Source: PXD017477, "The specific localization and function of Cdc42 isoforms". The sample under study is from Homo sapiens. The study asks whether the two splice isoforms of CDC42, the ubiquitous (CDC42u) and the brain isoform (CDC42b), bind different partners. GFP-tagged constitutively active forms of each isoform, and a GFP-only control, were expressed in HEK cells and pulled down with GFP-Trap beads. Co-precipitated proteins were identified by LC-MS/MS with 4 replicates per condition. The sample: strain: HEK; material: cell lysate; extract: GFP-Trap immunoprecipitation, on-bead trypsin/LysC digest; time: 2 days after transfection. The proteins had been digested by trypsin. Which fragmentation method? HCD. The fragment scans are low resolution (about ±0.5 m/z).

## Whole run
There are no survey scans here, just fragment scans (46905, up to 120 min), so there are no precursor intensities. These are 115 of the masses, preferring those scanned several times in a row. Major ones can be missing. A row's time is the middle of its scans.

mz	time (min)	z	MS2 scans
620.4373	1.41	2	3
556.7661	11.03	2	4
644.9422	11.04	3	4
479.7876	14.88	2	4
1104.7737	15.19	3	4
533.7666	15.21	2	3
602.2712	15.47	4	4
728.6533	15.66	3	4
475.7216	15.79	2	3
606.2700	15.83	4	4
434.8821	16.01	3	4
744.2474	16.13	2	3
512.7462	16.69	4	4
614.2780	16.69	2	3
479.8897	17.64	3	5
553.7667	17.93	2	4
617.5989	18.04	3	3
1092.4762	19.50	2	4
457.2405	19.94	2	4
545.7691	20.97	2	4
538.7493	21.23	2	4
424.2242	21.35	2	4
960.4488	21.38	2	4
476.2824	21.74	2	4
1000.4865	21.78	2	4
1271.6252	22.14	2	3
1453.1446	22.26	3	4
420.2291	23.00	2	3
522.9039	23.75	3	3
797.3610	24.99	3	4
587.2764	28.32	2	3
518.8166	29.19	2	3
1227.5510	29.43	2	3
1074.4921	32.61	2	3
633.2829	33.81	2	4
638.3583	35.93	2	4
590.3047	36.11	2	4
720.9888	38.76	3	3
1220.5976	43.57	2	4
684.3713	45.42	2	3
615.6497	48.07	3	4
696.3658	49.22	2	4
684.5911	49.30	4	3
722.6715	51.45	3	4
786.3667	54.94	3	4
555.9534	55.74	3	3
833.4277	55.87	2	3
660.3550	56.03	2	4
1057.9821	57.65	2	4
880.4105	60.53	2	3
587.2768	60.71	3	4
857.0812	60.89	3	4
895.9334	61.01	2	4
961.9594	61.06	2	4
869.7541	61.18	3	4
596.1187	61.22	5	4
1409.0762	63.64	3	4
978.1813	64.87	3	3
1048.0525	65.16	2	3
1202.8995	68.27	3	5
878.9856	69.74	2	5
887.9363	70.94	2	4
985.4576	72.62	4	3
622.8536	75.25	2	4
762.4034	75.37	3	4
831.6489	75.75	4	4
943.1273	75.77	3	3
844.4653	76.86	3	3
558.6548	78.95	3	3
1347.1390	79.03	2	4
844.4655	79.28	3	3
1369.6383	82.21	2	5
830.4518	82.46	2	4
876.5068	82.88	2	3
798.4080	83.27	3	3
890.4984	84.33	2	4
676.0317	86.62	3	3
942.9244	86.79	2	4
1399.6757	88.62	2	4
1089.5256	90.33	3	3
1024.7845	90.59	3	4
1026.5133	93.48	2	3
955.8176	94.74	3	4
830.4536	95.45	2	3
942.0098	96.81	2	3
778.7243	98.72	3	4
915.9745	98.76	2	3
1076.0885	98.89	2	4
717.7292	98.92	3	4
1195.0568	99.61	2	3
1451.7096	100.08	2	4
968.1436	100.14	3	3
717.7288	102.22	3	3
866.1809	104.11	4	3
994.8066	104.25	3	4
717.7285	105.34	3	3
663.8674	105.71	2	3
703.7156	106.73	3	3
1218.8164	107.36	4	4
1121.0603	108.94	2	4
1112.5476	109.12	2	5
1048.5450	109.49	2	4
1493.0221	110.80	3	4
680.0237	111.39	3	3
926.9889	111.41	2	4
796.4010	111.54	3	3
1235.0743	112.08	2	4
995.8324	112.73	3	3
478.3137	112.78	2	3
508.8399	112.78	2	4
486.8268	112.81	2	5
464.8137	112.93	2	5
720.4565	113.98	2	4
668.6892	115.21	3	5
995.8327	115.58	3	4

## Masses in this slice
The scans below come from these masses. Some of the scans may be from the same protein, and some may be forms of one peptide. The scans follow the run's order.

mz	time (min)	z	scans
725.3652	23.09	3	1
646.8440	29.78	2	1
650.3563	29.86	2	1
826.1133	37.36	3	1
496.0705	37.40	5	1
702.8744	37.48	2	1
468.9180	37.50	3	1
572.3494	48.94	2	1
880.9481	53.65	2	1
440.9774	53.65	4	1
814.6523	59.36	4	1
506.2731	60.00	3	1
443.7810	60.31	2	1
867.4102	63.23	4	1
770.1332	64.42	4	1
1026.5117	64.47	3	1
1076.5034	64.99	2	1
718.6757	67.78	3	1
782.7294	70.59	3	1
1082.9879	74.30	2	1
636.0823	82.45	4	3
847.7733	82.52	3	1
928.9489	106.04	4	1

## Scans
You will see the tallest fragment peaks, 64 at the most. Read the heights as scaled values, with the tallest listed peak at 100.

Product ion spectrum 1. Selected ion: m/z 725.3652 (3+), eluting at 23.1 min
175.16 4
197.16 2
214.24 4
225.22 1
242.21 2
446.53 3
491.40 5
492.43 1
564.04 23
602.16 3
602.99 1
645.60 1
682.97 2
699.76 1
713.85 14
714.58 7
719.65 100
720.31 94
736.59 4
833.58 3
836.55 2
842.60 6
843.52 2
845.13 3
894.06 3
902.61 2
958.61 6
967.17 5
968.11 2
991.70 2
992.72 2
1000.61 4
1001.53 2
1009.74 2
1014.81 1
Top hit: QLEDTVALRQEREDSTQR - 90%
What each peak is: 719.65 parent-H2O^3 | 720.31 b12^2 | 564.04 y14^3 | 491.40 y4 | 967.17 y16^2 | 1000.61 b17^2 | 175.16 y1 | 214.24 a2 | 602.16 y15^3 | 845.13 y14^2 | 446.53 y7^2 | 833.58 b14-H2O^2 | 492.43 y4 13C

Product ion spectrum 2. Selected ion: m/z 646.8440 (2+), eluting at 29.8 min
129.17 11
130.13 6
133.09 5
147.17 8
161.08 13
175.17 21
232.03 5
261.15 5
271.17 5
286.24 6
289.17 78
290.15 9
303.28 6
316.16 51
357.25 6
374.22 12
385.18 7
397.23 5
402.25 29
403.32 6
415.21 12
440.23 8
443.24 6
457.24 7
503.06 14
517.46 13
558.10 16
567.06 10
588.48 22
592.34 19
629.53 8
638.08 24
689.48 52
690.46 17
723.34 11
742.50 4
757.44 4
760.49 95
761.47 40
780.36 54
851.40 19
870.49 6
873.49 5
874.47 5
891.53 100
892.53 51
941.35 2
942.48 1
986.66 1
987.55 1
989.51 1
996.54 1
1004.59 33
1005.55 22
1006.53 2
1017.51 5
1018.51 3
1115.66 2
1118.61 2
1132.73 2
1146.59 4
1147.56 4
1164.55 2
Top hit: GCQLMATATLKR - 90%
What each peak is: 891.53 y8 | 760.49 y7 | 289.17 b3 | 689.48 y6 | 892.53 y8 13C | 761.47 y7 13C | 1004.59 y9 | 402.25 b4 | 638.08 parent-H2O^2 | 588.48 y5 | 1005.55 y9 13C | 175.17 y1 | 690.46 y6 13C | 558.10 y10-H2O^2 | 503.06 y9^2 | 161.08 b2 | 517.46 y4 | 374.22 a4 | 567.06 y10^2 | 385.18 b4-NH3 | 286.24 y2-NH3 | 303.28 y2 | 403.32 b4 13C | 261.15 a3 | 874.47 y8-NH3 | 133.09 a2 | 271.17 b3-H2O | 873.49 y8-H2O | 742.50 y7-H2O | 1115.66 y10-NH3 | 1118.61 b11 | 1132.73 y10 | 986.66 y9-H2O

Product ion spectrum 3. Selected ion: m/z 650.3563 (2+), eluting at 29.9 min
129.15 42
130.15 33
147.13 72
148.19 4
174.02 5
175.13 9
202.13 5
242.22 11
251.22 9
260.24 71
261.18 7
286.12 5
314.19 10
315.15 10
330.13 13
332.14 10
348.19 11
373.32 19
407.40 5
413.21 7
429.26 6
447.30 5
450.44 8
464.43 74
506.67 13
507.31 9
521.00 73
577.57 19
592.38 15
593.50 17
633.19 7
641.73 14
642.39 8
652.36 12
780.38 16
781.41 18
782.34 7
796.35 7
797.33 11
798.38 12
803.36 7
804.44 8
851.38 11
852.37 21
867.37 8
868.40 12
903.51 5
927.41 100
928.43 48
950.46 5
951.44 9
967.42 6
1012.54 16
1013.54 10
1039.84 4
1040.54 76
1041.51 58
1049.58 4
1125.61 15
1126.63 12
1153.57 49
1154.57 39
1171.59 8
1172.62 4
Top hit: LHREDFEILK - 50% or LHREDFEIIK - 50%
What each peak is, assuming the first: 927.41 b7 | 1040.54 b8 | 464.43 b7^2 | 521.00 b8^2 | 147.13 y1 | 260.24 y2 | 1041.51 b8 13C | 1153.57 b9 | 928.43 b7 13C | 129.15 y1-H2O | 1154.57 b9 13C | 373.32 y3 | 781.41 b6-NH3 | 1012.54 a8 | 780.38 b6-H2O | 1125.61 a9 | 798.38 b6 | 242.22 y2-H2O | 251.22 b2 | 633.19 b5-H2O | 782.34 b6-NH3 13C | 407.40 b3 | 447.30 y7^2 | 1049.58 y8

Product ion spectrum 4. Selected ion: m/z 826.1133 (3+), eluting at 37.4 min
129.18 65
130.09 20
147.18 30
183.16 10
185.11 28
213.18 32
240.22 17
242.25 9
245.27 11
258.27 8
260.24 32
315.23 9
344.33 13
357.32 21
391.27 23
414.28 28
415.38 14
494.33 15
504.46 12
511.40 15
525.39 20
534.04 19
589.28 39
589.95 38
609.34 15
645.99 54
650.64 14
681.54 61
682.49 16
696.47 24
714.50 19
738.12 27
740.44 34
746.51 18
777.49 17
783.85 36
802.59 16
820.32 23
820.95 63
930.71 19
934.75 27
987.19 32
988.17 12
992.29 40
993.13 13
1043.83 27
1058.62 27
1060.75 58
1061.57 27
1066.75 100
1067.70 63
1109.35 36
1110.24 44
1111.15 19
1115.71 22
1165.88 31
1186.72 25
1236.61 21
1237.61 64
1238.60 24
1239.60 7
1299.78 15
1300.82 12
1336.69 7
Top hit: KEVHDSESHQLALQKEILMLK - 99%
What each peak is: 129.18 y1-H2O | 681.54 b12^2 | 1060.75 y18^2 | 645.99 b11^2 | 1110.24 y19^2 | 992.29 y17^2 | 589.28 b10^2 | 783.85 y20^3 | 1109.35 b19^2 | 740.44 y19^3 | 260.24 y2 | 987.19 b17^2 | 1165.88 b20^2 | 147.18 y1 | 934.75 y16^2 | 738.12 b13^2 | 1043.83 b18^2 | 1186.72 y10 | 696.47 b6 | 820.32 parent-H2O^3 | 391.27 y3 | 1115.71 y9 | 357.32 b3 | 525.39 b9^2 | 930.71 b16^2 | 714.50 y12^2 | 746.51 y6 | 240.22 b2-H2O | 777.49 b20^3 or y20-H2O^3 | 494.33 b4 | 609.34 b5 | 1299.78 y11 | 650.64 y11^2 | 1300.82 y11 13C | 504.46 y4 | 242.25 y2-H2O | 258.27 b2

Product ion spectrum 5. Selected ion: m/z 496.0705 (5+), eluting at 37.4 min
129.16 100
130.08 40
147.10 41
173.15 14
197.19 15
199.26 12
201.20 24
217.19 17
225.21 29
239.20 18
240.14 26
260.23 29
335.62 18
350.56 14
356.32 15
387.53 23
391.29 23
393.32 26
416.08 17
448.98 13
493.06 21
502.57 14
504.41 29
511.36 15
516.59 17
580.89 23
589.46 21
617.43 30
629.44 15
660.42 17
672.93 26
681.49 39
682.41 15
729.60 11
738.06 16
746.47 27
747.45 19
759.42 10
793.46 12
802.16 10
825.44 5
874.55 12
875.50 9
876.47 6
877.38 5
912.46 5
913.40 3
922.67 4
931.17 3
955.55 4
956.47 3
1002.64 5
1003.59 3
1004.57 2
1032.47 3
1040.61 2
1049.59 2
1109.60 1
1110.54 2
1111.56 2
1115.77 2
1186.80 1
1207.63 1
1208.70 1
The same neutral mass as scan 4, in a different charge state and at about the same time. The peaks in common include scan 4's b13^2, y1, y2, y3, y4, y6, y9 and y10.
Top hit: KEVHDSESHQLALQKEILMLK - 99%
What each peak is: 129.16 y1-H2O | 147.10 y1 | 681.49 b12^2 | 617.43 y5 | 504.41 y4 | 260.23 y2 | 746.47 y6 | 240.14 b2-H2O | 393.32 b10^3 | 391.29 y3 | 589.46 b10^2 | 738.06 b13^2 | 874.55 y7 | 802.16 b14^2 | 1002.64 y8 | 912.46 b8 | 825.44 b7 | 913.40 b8 13C | 1032.47 b9-NH3 | 1003.59 y8 13C | 1049.59 b9 | 1115.77 y9 | 1186.80 y10

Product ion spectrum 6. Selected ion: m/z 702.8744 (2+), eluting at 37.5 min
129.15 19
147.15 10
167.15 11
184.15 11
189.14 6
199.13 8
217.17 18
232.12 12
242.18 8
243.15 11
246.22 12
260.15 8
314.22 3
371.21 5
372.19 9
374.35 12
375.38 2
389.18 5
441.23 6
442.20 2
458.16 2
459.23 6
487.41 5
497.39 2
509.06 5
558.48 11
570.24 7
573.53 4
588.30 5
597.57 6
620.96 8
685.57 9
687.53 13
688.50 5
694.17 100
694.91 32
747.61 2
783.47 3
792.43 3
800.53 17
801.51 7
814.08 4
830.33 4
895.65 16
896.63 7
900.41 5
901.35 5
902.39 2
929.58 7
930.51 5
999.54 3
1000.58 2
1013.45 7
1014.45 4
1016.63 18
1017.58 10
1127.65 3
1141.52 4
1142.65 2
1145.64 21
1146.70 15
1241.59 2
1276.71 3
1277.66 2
Top hit: QMESELEALKVK - 99%
What each peak is: 694.17 parent-H2O^2 | 1145.64 y10 | 129.15 y1-H2O | 1016.63 y9 | 800.53 y7 | 1146.70 y10 13C | 687.53 y6 | 374.35 y3 | 246.22 y2 | 232.12 a2 | 558.48 y5 | 243.15 b2-NH3 | 147.15 y1 | 1017.58 y9 13C | 372.19 b3-NH3 | 242.18 b2-H2O | 260.15 b2 | 929.58 y8 | 801.51 y7 13C | 1013.45 b9-H2O | 459.23 b4-NH3 | 588.30 b5-NH3 | 487.41 y4 | 900.41 b8-H2O | 389.18 b3 | 688.50 y6 13C | 930.51 y8 13C | 371.21 b3-H2O | 830.33 b7-NH3 | 573.53 y10^2 | 1141.52 b10-H2O | 999.54 y9-NH3 | 1127.65 y10-H2O | 783.47 y7-NH3 | 1276.71 y11 | 375.38 y3 13C | 458.16 b4-H2O | 1277.66 y11 13C | 1241.59 b11-NH3 | 1000.58 y9-NH3 13C

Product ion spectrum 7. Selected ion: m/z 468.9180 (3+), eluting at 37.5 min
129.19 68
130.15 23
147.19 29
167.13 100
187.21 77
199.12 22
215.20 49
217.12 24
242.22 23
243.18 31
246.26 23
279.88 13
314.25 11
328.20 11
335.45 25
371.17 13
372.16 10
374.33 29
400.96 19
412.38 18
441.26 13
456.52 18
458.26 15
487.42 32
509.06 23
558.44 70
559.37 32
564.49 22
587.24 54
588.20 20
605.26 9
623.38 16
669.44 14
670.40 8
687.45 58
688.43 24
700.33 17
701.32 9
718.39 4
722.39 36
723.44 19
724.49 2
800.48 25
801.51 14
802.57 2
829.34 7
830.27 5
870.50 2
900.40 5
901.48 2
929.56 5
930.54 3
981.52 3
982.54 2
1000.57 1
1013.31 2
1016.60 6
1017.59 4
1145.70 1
The same neutral mass as scan 6, in a different charge state and at about the same time. Shared peaks include scan 6's y3, y4, y5, y6, y7, y8, y9 and y10.
Top hit: QMESELEALKVK - 99%
What each peak is: 558.44 y5 | 129.19 y1-H2O | 687.45 y6 | 587.24 b5-H2O | 559.37 y5 13C | 487.42 y4 | 243.18 b2-NH3 | 147.19 y1 | 374.33 y3 | 800.48 y7 | 335.45 y6-H2O^2 | 688.43 y6 13C | 509.06 y9^2 | 242.22 b2-H2O | 246.26 y2 | 564.49 y10-H2O^2 | 400.96 y7^2 | 456.52 y8-H2O^2 | 700.33 b6-H2O | 458.26 b4-H2O | 669.44 y6-H2O | 801.51 y7 13C | 371.17 b3-H2O | 279.88 y5^2 | 605.26 b5 | 701.32 b6-H2O 13C | 829.34 b7-H2O | 1016.60 y9 | 929.56 y8 | 900.40 b8-H2O | 718.39 b6 | 1017.59 y9 13C | 930.54 y8 13C | 901.48 b8-H2O 13C | 1145.70 y10

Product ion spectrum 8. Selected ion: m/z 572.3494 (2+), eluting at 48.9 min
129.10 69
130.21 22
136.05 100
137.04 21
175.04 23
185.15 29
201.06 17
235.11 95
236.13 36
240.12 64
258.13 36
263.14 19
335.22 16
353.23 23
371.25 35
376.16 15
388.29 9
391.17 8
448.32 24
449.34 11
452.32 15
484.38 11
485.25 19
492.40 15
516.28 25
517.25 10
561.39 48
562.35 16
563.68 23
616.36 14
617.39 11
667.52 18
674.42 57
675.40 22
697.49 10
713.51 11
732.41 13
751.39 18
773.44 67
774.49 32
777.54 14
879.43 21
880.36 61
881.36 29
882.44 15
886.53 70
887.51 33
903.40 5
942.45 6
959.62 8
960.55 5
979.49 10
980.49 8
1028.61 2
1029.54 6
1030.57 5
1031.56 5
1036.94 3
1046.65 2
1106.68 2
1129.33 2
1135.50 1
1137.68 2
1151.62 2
Top hit: EKIVILLCGR - 90%
What each peak is: 886.53 y8 | 773.44 y7 | 240.12 b2-H2O | 674.42 y6 | 561.39 y5 | 258.13 b2 | 371.25 b3 | 887.51 y8 13C | 774.49 y7 13C | 448.32 y4 | 175.04 y1 | 563.68 parent-H2O^2 | 353.23 b3-H2O | 675.40 y6 13C | 485.25 b9^2 | 335.22 y3 | 562.35 y5 13C | 452.32 b4-H2O

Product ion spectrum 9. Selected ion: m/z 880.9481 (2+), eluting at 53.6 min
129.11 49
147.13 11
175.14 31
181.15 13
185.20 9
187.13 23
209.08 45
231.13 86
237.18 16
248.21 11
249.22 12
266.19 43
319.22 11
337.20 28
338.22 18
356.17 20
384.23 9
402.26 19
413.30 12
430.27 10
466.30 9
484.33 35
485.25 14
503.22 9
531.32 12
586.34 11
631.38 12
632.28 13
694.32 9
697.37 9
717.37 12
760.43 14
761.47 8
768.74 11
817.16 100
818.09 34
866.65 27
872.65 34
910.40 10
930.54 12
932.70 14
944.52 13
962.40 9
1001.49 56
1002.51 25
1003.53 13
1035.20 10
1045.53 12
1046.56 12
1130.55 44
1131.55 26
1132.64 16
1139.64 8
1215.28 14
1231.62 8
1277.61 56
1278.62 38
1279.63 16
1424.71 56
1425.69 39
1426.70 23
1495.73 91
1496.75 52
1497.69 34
Top hit: KHAFFEGLNWENIR - 99%
What each peak is: 817.16 y13^2 | 1495.73 y12 | 1277.61 y10 | 1001.49 y8 | 1424.71 y11 | 1496.75 y12 13C | 1130.55 y9 | 266.19 b2 | 1425.69 y11 13C | 1278.62 y10 13C | 484.33 b4 | 175.14 y1 | 337.20 b3 | 1131.55 y9 13C | 1002.51 y8 13C | 402.26 y3 | 485.25 b4 13C | 760.43 b6 | 944.52 y7 | 531.32 y4 | 930.54 b8 | 249.22 b2-NH3 | 631.38 b5 | 717.37 y5 | 319.22 b3-H2O | 248.21 b2-H2O | 466.30 b4-H2O | 384.23 y3-H2O | 761.47 b6 13C

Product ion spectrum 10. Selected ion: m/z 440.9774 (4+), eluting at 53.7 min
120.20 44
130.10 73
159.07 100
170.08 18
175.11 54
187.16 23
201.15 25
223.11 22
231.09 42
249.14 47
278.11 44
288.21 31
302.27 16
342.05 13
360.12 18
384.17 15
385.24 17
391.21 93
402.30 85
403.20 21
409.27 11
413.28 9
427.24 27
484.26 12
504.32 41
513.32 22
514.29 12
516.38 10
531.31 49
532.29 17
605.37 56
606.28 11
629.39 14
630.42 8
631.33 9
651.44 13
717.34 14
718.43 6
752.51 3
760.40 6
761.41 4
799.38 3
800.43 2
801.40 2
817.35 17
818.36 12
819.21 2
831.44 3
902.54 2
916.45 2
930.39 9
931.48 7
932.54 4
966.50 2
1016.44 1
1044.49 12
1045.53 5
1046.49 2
The same neutral mass as scan 9, at another charge and at about the same time. Shared peaks include that scan's b4, b5, b6, b8, y1, y3, y4 and y5.
Top hit: KHAFFEGLNWENIR - 99%
What each peak is: 159.07 immonium W | 402.30 y3 | 175.11 y1 | 531.31 y4 | 249.14 b2-NH3 | 120.20 immonium F | 288.21 y2 | 513.32 y4-H2O | 403.20 y3 13C | 385.24 y3-NH3 | 532.29 y4 13C | 817.35 b7 or y13^2 | 384.17 y3-H2O | 717.34 y5 | 484.26 b4 | 1044.49 b9 | 409.27 b7^2 | 631.33 b5 | 930.39 b8 | 760.40 b6 | 718.43 y5 13C | 1045.53 b9 13C | 831.44 y6 | 799.38 b7-H2O | 902.54 a8

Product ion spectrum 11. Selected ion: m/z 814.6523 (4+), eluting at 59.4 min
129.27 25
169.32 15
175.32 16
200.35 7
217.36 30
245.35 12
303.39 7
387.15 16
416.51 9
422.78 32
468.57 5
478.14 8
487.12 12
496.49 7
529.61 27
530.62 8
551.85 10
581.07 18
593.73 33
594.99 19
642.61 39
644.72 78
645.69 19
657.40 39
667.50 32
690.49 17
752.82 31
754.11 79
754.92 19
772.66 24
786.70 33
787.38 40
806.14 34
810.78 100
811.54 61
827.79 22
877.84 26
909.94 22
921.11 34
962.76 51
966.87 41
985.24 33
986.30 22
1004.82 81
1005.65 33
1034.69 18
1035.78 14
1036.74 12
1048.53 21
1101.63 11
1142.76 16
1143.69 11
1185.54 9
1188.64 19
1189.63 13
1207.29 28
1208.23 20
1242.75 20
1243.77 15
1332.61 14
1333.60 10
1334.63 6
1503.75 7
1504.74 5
Top hit: IMNHEERFQFPSHVTDVSEEAKDLIQR - 99%
What each peak is: 1004.82 y25^3 | 644.72 y5 or y11^2 | 962.76 y17^2 | 966.87 y24^3 | 657.40 b16^3 | 921.11 y23^3 | 593.73 b9^2 | 985.24 b16^2 | 752.82 y13^2 | 217.36 a2 | 1207.29 b20^2 | 529.61 y4 or b8^2 | 772.66 y6 | 827.79 b13^2 | 909.94 b23^3 | 1048.53 y26^3 | 1242.75 b21^2 | 1188.64 y10 | 594.99 y10^2 | 581.07 y15^3 | 1034.69 b17^2 | 690.49 b17^3 | 1142.76 b19^2 | 175.32 y1 | 387.15 y6^2 | 1332.61 b10 | 1189.63 y10 13C | 245.35 b2 | 487.12 y8^2 | 1101.63 y9 | 1333.60 b10 13C | 416.51 y3 | 1185.54 b9 | 303.39 y2 | 496.49 b4 | 1503.75 y13 | 1504.74 y13 13C | 468.57 a4

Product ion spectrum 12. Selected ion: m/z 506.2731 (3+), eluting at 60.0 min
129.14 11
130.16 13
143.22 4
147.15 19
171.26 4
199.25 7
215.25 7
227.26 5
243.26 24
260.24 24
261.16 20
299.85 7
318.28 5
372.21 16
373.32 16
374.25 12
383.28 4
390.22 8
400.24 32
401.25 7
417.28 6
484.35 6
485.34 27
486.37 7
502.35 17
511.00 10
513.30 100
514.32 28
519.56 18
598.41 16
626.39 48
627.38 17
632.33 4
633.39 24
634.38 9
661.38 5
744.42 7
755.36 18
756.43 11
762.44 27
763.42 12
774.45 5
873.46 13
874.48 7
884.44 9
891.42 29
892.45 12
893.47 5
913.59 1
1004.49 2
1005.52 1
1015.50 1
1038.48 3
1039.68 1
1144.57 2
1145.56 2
Top hit: NRELLEEMEILK - 99%
What each peak is: 513.30 b4 | 626.39 b5 | 400.24 b3 | 891.42 y7 | 514.32 b4 13C | 762.44 y6 | 485.34 y4-NH3 or a4 | 633.39 y5 | 260.24 y2 | 243.26 a2 or y2-NH3 | 147.15 y1 | 755.36 b6 | 502.35 y4 | 627.38 b5 13C | 598.41 a5 | 372.21 a3 | 373.32 y3 | 130.16 y1-NH3 | 873.46 y7-H2O | 763.42 y6 13C | 892.45 y7 13C | 129.14 y1-H2O | 756.43 b6 13C | 884.44 b7 | 634.38 y5 13C | 401.25 b3 13C | 744.42 y6-H2O | 484.35 y4-H2O | 383.28 b3-NH3 | 1004.49 y8 | 1144.57 b9 | 1145.56 b9 13C | 1015.50 b8 | 1005.52 y8 13C

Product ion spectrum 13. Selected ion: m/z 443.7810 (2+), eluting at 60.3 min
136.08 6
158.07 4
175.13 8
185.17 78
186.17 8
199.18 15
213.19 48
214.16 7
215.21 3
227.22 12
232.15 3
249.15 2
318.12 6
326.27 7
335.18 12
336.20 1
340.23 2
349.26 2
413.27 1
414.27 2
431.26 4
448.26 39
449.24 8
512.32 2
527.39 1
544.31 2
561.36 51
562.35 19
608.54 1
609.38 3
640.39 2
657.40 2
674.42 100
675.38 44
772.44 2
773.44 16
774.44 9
Against scan 8, this peptide measures about 257.14 Da lighter. Shared peaks include that scan's y1, y3, y4, y5, y6 and y7.
Top hit: IVILLCGR - 90%
What each peak is: 674.42 y6 | 185.17 a2 | 561.36 y5 | 213.19 b2 | 675.38 y6 13C | 448.26 y4 | 562.35 y5 13C | 773.44 y7 | 335.18 y3 | 774.44 y7 13C | 449.24 y4 13C | 175.13 y1 | 326.27 b3 | 318.12 y3-NH3 | 158.07 y1-NH3 | 431.26 y4-NH3 | 232.15 y2 | 657.40 y6-NH3 | 544.31 y5-NH3

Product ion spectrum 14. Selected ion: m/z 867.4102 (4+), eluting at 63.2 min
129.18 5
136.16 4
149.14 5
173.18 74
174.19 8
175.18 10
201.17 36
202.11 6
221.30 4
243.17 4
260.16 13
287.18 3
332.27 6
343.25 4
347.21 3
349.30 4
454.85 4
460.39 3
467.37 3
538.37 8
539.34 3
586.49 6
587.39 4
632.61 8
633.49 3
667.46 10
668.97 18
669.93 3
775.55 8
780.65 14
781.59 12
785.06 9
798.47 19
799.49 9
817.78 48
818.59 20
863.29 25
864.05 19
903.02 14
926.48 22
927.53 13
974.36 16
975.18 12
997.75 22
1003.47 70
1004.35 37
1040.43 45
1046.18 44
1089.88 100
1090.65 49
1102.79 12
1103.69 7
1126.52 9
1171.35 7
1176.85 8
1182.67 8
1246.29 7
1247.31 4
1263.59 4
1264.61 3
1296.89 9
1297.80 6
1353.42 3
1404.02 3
Top hit: SIMQSNTLTKDEDVQRDLEHSLQMEAYER - 99%
What each peak is: 1089.88 y27^3 | 173.18 a2 | 1003.47 y25^3 | 1046.18 y26^3 | 201.17 b2 | 863.29 parent-H2O^4 | 926.48 y7 | 798.47 y6 | 668.97 y16^3 | 974.36 y24^3 | 927.53 y7 13C | 1102.79 b19^2 | 667.46 y5 | 175.18 y1 | 1126.52 y9 | 1296.89 y21^2 | 799.49 y6 13C | 538.37 y4 | 632.61 y10^2 | 1171.35 b20^2 | 1246.29 y20^2 | 332.27 b3 | 136.16 immonium Y | 1263.59 y10 | 287.18 y2-NH3 | 1353.42 y22^2 | 539.34 y4 13C | 460.39 b4 | 1404.02 y23^2 | 1264.61 y10 13C | 467.37 y3

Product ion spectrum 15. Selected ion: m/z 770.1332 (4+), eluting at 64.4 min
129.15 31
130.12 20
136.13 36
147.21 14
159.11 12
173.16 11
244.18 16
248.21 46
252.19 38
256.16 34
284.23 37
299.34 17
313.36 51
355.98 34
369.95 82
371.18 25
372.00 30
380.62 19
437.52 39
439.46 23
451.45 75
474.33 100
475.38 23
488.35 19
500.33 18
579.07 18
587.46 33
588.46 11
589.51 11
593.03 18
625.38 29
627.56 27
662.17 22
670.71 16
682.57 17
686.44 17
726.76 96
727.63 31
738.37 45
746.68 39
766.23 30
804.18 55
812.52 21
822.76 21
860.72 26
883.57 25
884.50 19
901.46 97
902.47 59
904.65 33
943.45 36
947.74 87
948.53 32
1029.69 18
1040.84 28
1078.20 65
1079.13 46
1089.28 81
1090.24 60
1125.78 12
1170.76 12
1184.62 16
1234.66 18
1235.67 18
Top hit: NHHVHLYPWSSLDGAEGSFDIKLPETK - 99%
What each peak is: 474.33 y4 | 901.46 b7 | 726.76 y20^3 | 947.74 y18^2 | 369.95 b6^2 | 1089.28 y20^2 | 451.45 b7^2 | 902.47 b7 13C | 804.18 y15^2 | 313.36 b5^2 | 248.21 y2 | 738.37 b6 | 746.68 y14^2 | 252.19 b2 | 943.45 y8 | 136.13 immonium Y | 587.46 y5 | 129.15 y1-H2O | 625.38 b5 | 1040.84 y19^2 | 860.72 y16^2 | 475.38 y4 13C | 822.76 b14^2 | 488.35 b4 | 1234.66 y11 | 593.03 b9^2 | 682.57 y12^2 | 1184.62 b9 | 147.21 y1 | 1125.78 b20^2 | 159.11 immonium W | 1170.76 y21^2 | 588.46 y5 13C

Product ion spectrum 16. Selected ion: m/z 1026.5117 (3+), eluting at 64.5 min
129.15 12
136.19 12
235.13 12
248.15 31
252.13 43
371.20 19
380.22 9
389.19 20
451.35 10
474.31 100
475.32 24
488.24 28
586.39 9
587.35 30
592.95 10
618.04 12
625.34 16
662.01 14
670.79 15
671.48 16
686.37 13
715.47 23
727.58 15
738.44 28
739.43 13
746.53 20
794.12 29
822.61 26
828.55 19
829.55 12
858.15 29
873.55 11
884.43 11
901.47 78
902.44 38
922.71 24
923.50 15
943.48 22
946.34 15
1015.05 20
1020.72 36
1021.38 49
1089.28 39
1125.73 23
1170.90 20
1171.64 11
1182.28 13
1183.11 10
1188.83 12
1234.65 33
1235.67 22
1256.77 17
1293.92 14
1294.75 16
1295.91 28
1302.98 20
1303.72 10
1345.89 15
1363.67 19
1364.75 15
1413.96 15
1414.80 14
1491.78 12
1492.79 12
The same neutral mass as scan 15, at another charge and at about the same time. Shared peaks include that scan's y2, y4, y5, y8, y11, y14^2, y20^2 and y21^2.
Top hit: NHHVHLYPWSSLDGAEGSFDIKLPETK - 99%
What each peak is: 474.31 y4 | 901.47 b7 | 252.13 b2 | 1089.28 y20^2 | 902.44 b7 13C | 1020.72 parent-H2O^3 | 1234.65 y11 | 248.15 y2 | 587.35 y5 | 794.12 b13^2 | 858.15 b15^2 | 738.44 b6 | 488.24 b4 | 1295.91 y23^2 | 822.61 b14^2 | 922.71 b16^2 | 475.32 y4 13C | 715.47 y6 | 1125.73 b20^2 | 943.48 y8 | 1235.67 y11 13C | 1302.98 b23^2 | 389.19 b3 | 1170.90 y21^2 | 746.53 y14^2 | 371.20 b3-H2O | 828.55 y7 | 1363.67 y12 | 625.34 b5 | 1364.75 y12 13C | 1413.96 y25^2 | 739.43 b6 13C | 1182.28 b21^2 | 136.19 immonium Y | 1492.79 y14 13C | 829.55 y7 13C | 1491.78 y14 | 129.15 y1-H2O | 618.04 y11^2 | 235.13 b2-NH3 | 884.43 b7-NH3 | 592.95 b9^2 | 451.35 b7^2

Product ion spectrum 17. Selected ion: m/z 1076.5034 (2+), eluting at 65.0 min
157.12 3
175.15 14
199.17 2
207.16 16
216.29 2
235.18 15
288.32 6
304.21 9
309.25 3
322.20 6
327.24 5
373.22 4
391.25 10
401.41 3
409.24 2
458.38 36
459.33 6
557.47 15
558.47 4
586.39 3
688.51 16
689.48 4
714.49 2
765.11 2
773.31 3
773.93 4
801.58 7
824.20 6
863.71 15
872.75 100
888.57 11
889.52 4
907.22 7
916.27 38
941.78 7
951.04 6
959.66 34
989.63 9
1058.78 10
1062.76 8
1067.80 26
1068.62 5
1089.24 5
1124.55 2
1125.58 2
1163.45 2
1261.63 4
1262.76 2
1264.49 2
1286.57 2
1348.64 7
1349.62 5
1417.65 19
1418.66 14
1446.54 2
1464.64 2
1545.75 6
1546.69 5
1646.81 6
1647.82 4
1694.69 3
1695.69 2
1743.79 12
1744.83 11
Top hit: SFSSPTQCSH[+15.9949]CT[-18.0106]SLMVGLIR - 40%
What each peak is: 872.75 y16^2 | 916.27 y17^2 | 458.38 y4 | 959.66 y18^2 | 1067.80 parent-H2O^2 | 1417.65 y13 | 207.16 a2 | 688.51 y6 | 557.47 y5 | 863.71 y16-H2O^2 | 235.18 b2 | 1418.66 y13 13C | 175.15 y1 | 1743.79 y16 | 1744.83 y16 13C | 888.57 y8 | 391.25 b4-H2O | 989.63 b19^2 | 304.21 b3-H2O | 801.58 y7 | 459.33 y4 13C | 1545.75 y14 | 824.20 y15^2 | 322.20 b3 | 1646.81 y15 | 288.32 y2 | 1546.69 y14 13C | 1647.82 y15 13C | 689.48 y6 13C | 889.52 y8 13C | 558.47 y5 13C | 1694.69 b16 | 401.41 y3 | 157.12 y1-H2O | 409.24 b4 | 1464.64 b14 | 1264.49 b12 | 1695.69 b16 13C | 1163.45 b11-H2O

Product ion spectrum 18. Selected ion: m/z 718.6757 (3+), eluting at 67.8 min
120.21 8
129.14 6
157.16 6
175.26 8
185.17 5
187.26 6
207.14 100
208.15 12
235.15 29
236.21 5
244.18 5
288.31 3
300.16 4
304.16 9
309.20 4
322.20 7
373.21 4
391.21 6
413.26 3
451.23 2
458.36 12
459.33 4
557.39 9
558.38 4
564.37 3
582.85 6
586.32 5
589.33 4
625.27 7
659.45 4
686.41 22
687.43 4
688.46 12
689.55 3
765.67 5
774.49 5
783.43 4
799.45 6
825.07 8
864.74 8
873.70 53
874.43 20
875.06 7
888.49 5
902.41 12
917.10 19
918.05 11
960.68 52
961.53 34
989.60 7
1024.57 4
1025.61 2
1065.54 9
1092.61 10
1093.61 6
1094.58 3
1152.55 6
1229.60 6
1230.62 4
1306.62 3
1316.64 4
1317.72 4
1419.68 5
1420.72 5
Top hit: SFSSPTQCSHCTSLMVGLIR - 90%
What each peak is: 207.14 a2 | 873.70 y16^2 | 960.68 y18^2 | 235.15 b2 | 917.10 y17^2 | 458.36 y4 | 688.46 y6 | 1092.61 y10 | 304.16 b3-H2O | 557.39 y5 | 825.07 y15^2 | 175.26 y1 | 120.21 immonium F | 989.60 y9 | 322.20 b3 | 1093.61 y10 13C | 391.21 b4-H2O | 157.16 y1-H2O | 1229.60 y11 | 799.45 b15^2 | 774.49 y14^2 | 1419.68 y13 | 888.49 y8 | 1420.72 y13 13C | 1230.62 y11 13C | 459.33 y4 13C | 783.43 y7-H2O | 589.33 b6-H2O | 1316.64 y12 | 558.38 y5 13C | 689.55 y6 13C | 288.31 y2

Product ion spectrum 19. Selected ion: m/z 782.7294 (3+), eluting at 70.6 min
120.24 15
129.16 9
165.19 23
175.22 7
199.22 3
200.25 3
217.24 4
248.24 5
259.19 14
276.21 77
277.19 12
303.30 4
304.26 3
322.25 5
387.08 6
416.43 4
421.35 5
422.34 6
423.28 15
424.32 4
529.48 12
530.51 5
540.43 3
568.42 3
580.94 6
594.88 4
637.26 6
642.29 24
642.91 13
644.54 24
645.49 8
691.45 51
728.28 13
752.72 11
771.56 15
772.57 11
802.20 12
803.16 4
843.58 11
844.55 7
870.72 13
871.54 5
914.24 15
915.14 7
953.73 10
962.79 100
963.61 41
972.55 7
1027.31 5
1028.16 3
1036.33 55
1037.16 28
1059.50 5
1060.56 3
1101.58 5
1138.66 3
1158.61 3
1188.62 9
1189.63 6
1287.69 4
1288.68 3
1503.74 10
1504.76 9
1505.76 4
Against scan 11, the neutral mass is about 909.41 Da lighter. Shared peaks include scan 11's y1, y2, y3, y6, y9, y10, y10^2 and y17^2. Shifted by that mass: scan 11's b9 to 276.21 (b2 here), b10 to 423.28 (b3 here).
Top hit: FQFPSHVTDVSEEAKDLIQR - 99%
What each peak is: 962.79 y17^2 | 276.21 b2 | 1036.33 y18^2 | 691.45 y18^3 | 644.54 y5 or y11^2 | 642.29 y17^3 | 120.24 immonium F | 423.28 b3 | 914.24 y16^2 | 259.19 b2-NH3 | 870.72 y15^2 | 529.48 y4 | 802.20 y14^2 | 752.72 y13^2 or b13^2 | 843.58 y7 | 772.57 y6 | 1503.74 b13 or y13 | 953.73 y17-H2O^2 | 1188.62 y10 | 972.55 y8 | 844.55 y7 13C | 175.22 y1 | 1189.63 y10 13C | 248.24 a2 | 1059.50 b9 | 1101.58 y9 | 416.43 y3 | 424.32 b3 13C | 303.30 y2 | 594.88 y10^2 | 1287.69 y11 | 1158.61 b10 | 1060.56 b9 13C | 1288.68 y11 13C

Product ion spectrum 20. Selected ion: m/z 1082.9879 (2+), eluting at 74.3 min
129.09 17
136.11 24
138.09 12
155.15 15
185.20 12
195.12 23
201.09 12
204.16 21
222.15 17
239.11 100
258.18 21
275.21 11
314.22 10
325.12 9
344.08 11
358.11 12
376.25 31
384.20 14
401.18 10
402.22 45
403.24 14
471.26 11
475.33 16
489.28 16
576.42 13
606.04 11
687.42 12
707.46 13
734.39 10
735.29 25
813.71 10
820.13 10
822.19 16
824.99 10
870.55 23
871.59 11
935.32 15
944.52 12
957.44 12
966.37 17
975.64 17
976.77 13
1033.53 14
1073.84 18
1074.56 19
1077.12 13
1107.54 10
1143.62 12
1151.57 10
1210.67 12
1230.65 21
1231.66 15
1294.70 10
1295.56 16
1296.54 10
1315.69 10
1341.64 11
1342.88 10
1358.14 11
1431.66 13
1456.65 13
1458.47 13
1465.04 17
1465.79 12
Top hit: THYSMDSLSSWYMTVTQK - 99%
What each peak is: 239.11 b2 | 402.22 b3 | 376.25 y3 | 735.29 b6 | 136.11 immonium Y | 870.55 y7 | 258.18 y2-NH3 | 1230.65 y10 | 129.09 y1-H2O | 475.33 y4 | 489.28 b4 | 1295.56 b11 | 1231.66 y10 13C | 935.32 b8 | 384.20 b3-H2O | 403.24 b3 13C | 707.46 y6 | 576.42 y5 | 1143.62 y9 | 871.59 y7 13C | 275.21 y2 | 471.26 b4-H2O | 1296.54 b11 13C

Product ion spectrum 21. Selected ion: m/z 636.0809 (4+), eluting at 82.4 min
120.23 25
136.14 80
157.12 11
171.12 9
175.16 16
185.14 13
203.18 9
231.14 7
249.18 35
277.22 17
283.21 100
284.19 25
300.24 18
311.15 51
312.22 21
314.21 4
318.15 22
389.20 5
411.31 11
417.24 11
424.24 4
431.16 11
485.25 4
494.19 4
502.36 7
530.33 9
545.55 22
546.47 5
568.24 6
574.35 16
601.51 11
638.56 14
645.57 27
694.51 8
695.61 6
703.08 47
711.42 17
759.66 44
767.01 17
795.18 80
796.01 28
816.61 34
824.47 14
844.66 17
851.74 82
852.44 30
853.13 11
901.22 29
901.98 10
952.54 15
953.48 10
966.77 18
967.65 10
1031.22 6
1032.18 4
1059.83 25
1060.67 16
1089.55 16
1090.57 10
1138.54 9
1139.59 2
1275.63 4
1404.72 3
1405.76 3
Top hit: FYIGEMVLAIDSIHQLHYVHR - 99%
What each peak is: 283.21 a2 | 851.74 y14^2 | 795.18 y13^2 | 136.14 immonium Y | 311.15 b2 | 703.08 y11^2 | 759.66 y12^2 | 901.22 y15^2 | 645.57 y10^2 | 1059.83 y18^2 | 120.23 immonium F | 545.55 y8^2 | 966.77 y16^2 | 711.42 y5 | 175.16 y1 | 574.35 y4 | 1089.55 y8 | 952.54 y7 | 824.47 y6 | 411.31 y3 | 1090.57 y8 13C | 530.33 y13^3 | 568.24 y14^3 | 1031.22 y17^2 | 424.24 b3 | 1405.76 y11 13C | 1404.72 y11

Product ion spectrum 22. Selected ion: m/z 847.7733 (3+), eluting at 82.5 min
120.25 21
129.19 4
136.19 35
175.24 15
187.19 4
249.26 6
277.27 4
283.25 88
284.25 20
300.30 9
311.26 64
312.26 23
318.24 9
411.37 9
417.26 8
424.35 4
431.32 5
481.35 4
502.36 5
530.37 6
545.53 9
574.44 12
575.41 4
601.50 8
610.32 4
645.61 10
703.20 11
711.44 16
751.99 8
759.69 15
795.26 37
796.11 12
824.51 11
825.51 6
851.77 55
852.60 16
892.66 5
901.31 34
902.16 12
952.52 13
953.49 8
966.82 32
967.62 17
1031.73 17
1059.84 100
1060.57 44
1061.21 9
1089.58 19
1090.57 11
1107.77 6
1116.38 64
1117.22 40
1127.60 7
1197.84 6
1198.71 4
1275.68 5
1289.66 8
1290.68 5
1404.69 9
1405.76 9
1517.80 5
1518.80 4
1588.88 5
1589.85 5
Same neutral mass as scan 21, at another charge and at about the same time. Recurring here: scan 21's y11^2, y12^2, y13^2, y13^3, y14^2, y15^2, y16^2 and y18^2.
Top hit: FYIGEMVLAIDSIHQLHYVHR - 99%
What each peak is: 1059.84 y18^2 | 283.25 a2 | 311.26 b2 | 1116.38 y19^2 | 851.77 y14^2 | 795.26 y13^2 | 136.19 immonium Y | 901.31 y15^2 | 966.82 y16^2 | 312.26 y2 | 120.25 immonium F | 1089.58 y8 | 711.44 y5 | 175.24 y1 | 759.69 y12^2 | 952.52 y7 | 574.44 y4 | 1090.57 y8 13C | 824.51 y6 | 703.20 y11^2 | 645.61 y10^2 | 411.37 y3 | 545.53 y8^2 | 1404.69 y11 | 1405.76 y11 13C | 1289.66 y10 | 530.37 y13^3 | 825.51 y6 13C | 1197.84 y20^2 | 1290.68 y10 13C | 1517.80 y12 | 1588.88 y13 | 424.35 b3 | 481.35 b4 | 610.32 b5 | 1518.80 y12 13C | 575.41 y4 13C

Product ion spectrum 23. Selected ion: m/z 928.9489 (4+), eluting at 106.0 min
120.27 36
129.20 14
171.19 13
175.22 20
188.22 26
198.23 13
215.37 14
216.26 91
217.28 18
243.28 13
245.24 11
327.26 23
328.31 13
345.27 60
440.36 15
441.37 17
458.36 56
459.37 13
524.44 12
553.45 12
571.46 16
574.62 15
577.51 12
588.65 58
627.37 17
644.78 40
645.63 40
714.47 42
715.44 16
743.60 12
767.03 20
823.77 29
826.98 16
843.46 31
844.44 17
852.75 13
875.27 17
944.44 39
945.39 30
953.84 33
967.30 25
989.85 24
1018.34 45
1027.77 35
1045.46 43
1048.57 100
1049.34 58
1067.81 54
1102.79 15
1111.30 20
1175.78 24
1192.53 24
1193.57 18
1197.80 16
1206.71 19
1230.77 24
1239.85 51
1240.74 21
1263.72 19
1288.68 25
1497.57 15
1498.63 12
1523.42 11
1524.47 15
Top hit: NTEILPPGSHTGFSGLHLPFIGFTFTTESCFSDR - 90%
What each peak is: 1048.57 y29^3 | 216.26 b2 | 345.27 b3 | 458.36 b4 | 1045.46 y9 | 714.47 y6 | 944.44 y8 | 120.27 immonium F | 843.46 y7 | 188.22 a2 | 1192.53 y10 | 327.26 b3-H2O | 175.22 y1 | 1193.57 y10 13C | 627.37 y5 | 441.37 b4-NH3 | 844.44 y7 13C | 715.44 y6 13C | 571.46 b5 | 440.36 b4-H2O | 574.62 b11^2 | 1497.57 y13 | 459.37 b4 13C | 198.23 b2-H2O | 553.45 b5-H2O | 524.44 y4 | 1498.63 y13 13C | 1523.42 y28^2

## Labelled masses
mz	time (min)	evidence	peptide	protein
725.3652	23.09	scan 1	QLEDTVALRQEREDSTQR	CDC42BPB
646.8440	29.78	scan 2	GCQLMATATLKR	CDC42BPB
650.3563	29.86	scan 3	LHREDFEILK (I or L uncertain)	CDC42BPB (or a close relative)
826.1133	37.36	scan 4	KEVHDSESHQLALQKEILMLK	CDC42BPB
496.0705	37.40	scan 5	KEVHDSESHQLALQKEILMLK	CDC42BPB
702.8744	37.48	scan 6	QMESELEALKVK	CDC42BPB
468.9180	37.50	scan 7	QMESELEALKVK	CDC42BPB
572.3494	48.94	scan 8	EKIVILLCGR	CDC42BPB
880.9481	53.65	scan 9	KHAFFEGLNWENIR	CDC42BPB
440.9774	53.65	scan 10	KHAFFEGLNWENIR	CDC42BPB
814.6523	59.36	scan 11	IMNHEERFQFPSHVTDVSEEAKDLIQR	CDC42BPB
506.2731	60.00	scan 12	NRELLEEMEILK	CDC42BPB
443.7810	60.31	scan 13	IVILLCGR	CDC42BPB
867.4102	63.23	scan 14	SIMQSNTLTKDEDVQRDLEHSLQMEAYER	CDC42BPB
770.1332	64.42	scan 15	NHHVHLYPWSSLDGAEGSFDIKLPETK	CDC42BPB
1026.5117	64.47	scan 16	NHHVHLYPWSSLDGAEGSFDIKLPETK	CDC42BPB
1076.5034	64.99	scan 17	SFSSPTQCSH[+15.9949]CT[-18.0106]SLMVGLIR (only a guess)	CDC42BPB, if the peptide is right
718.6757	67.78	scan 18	SFSSPTQCSHCTSLMVGLIR	CDC42BPB
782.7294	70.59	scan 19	FQFPSHVTDVSEEAKDLIQR	CDC42BPB
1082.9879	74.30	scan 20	THYSMDSLSSWYMTVTQK	ORC3
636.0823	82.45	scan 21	FYIGEMVLAIDSIHQLHYVHR	CDC42BPB
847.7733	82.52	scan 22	FYIGEMVLAIDSIHQLHYVHR	CDC42BPB
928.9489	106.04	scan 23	NTEILPPGSHTGFSGLHLPFIGFTFTTESCFSDR	CDC42BPB

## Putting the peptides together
- Scans 1, 2, 3, 4, 5, 6, 7, 8, 9, 10, 11, 12, 13, 14, 15, 16, 18, 19, 21, 22 and 23: 16 peptides of Serine/threonine-protein kinase MRCK beta (CDC42BPB, Q9Y5S2). These scans cover residues 71-80, 179-199, 293-319, 338-351, 379-412, 417-445, 510-527, 656-667, 717-737, 918-929, 1032-1051 and 1290-1338 of its 1711 residues. 1 of the peptides could also come from a close relative. Scan 17 may belong here too.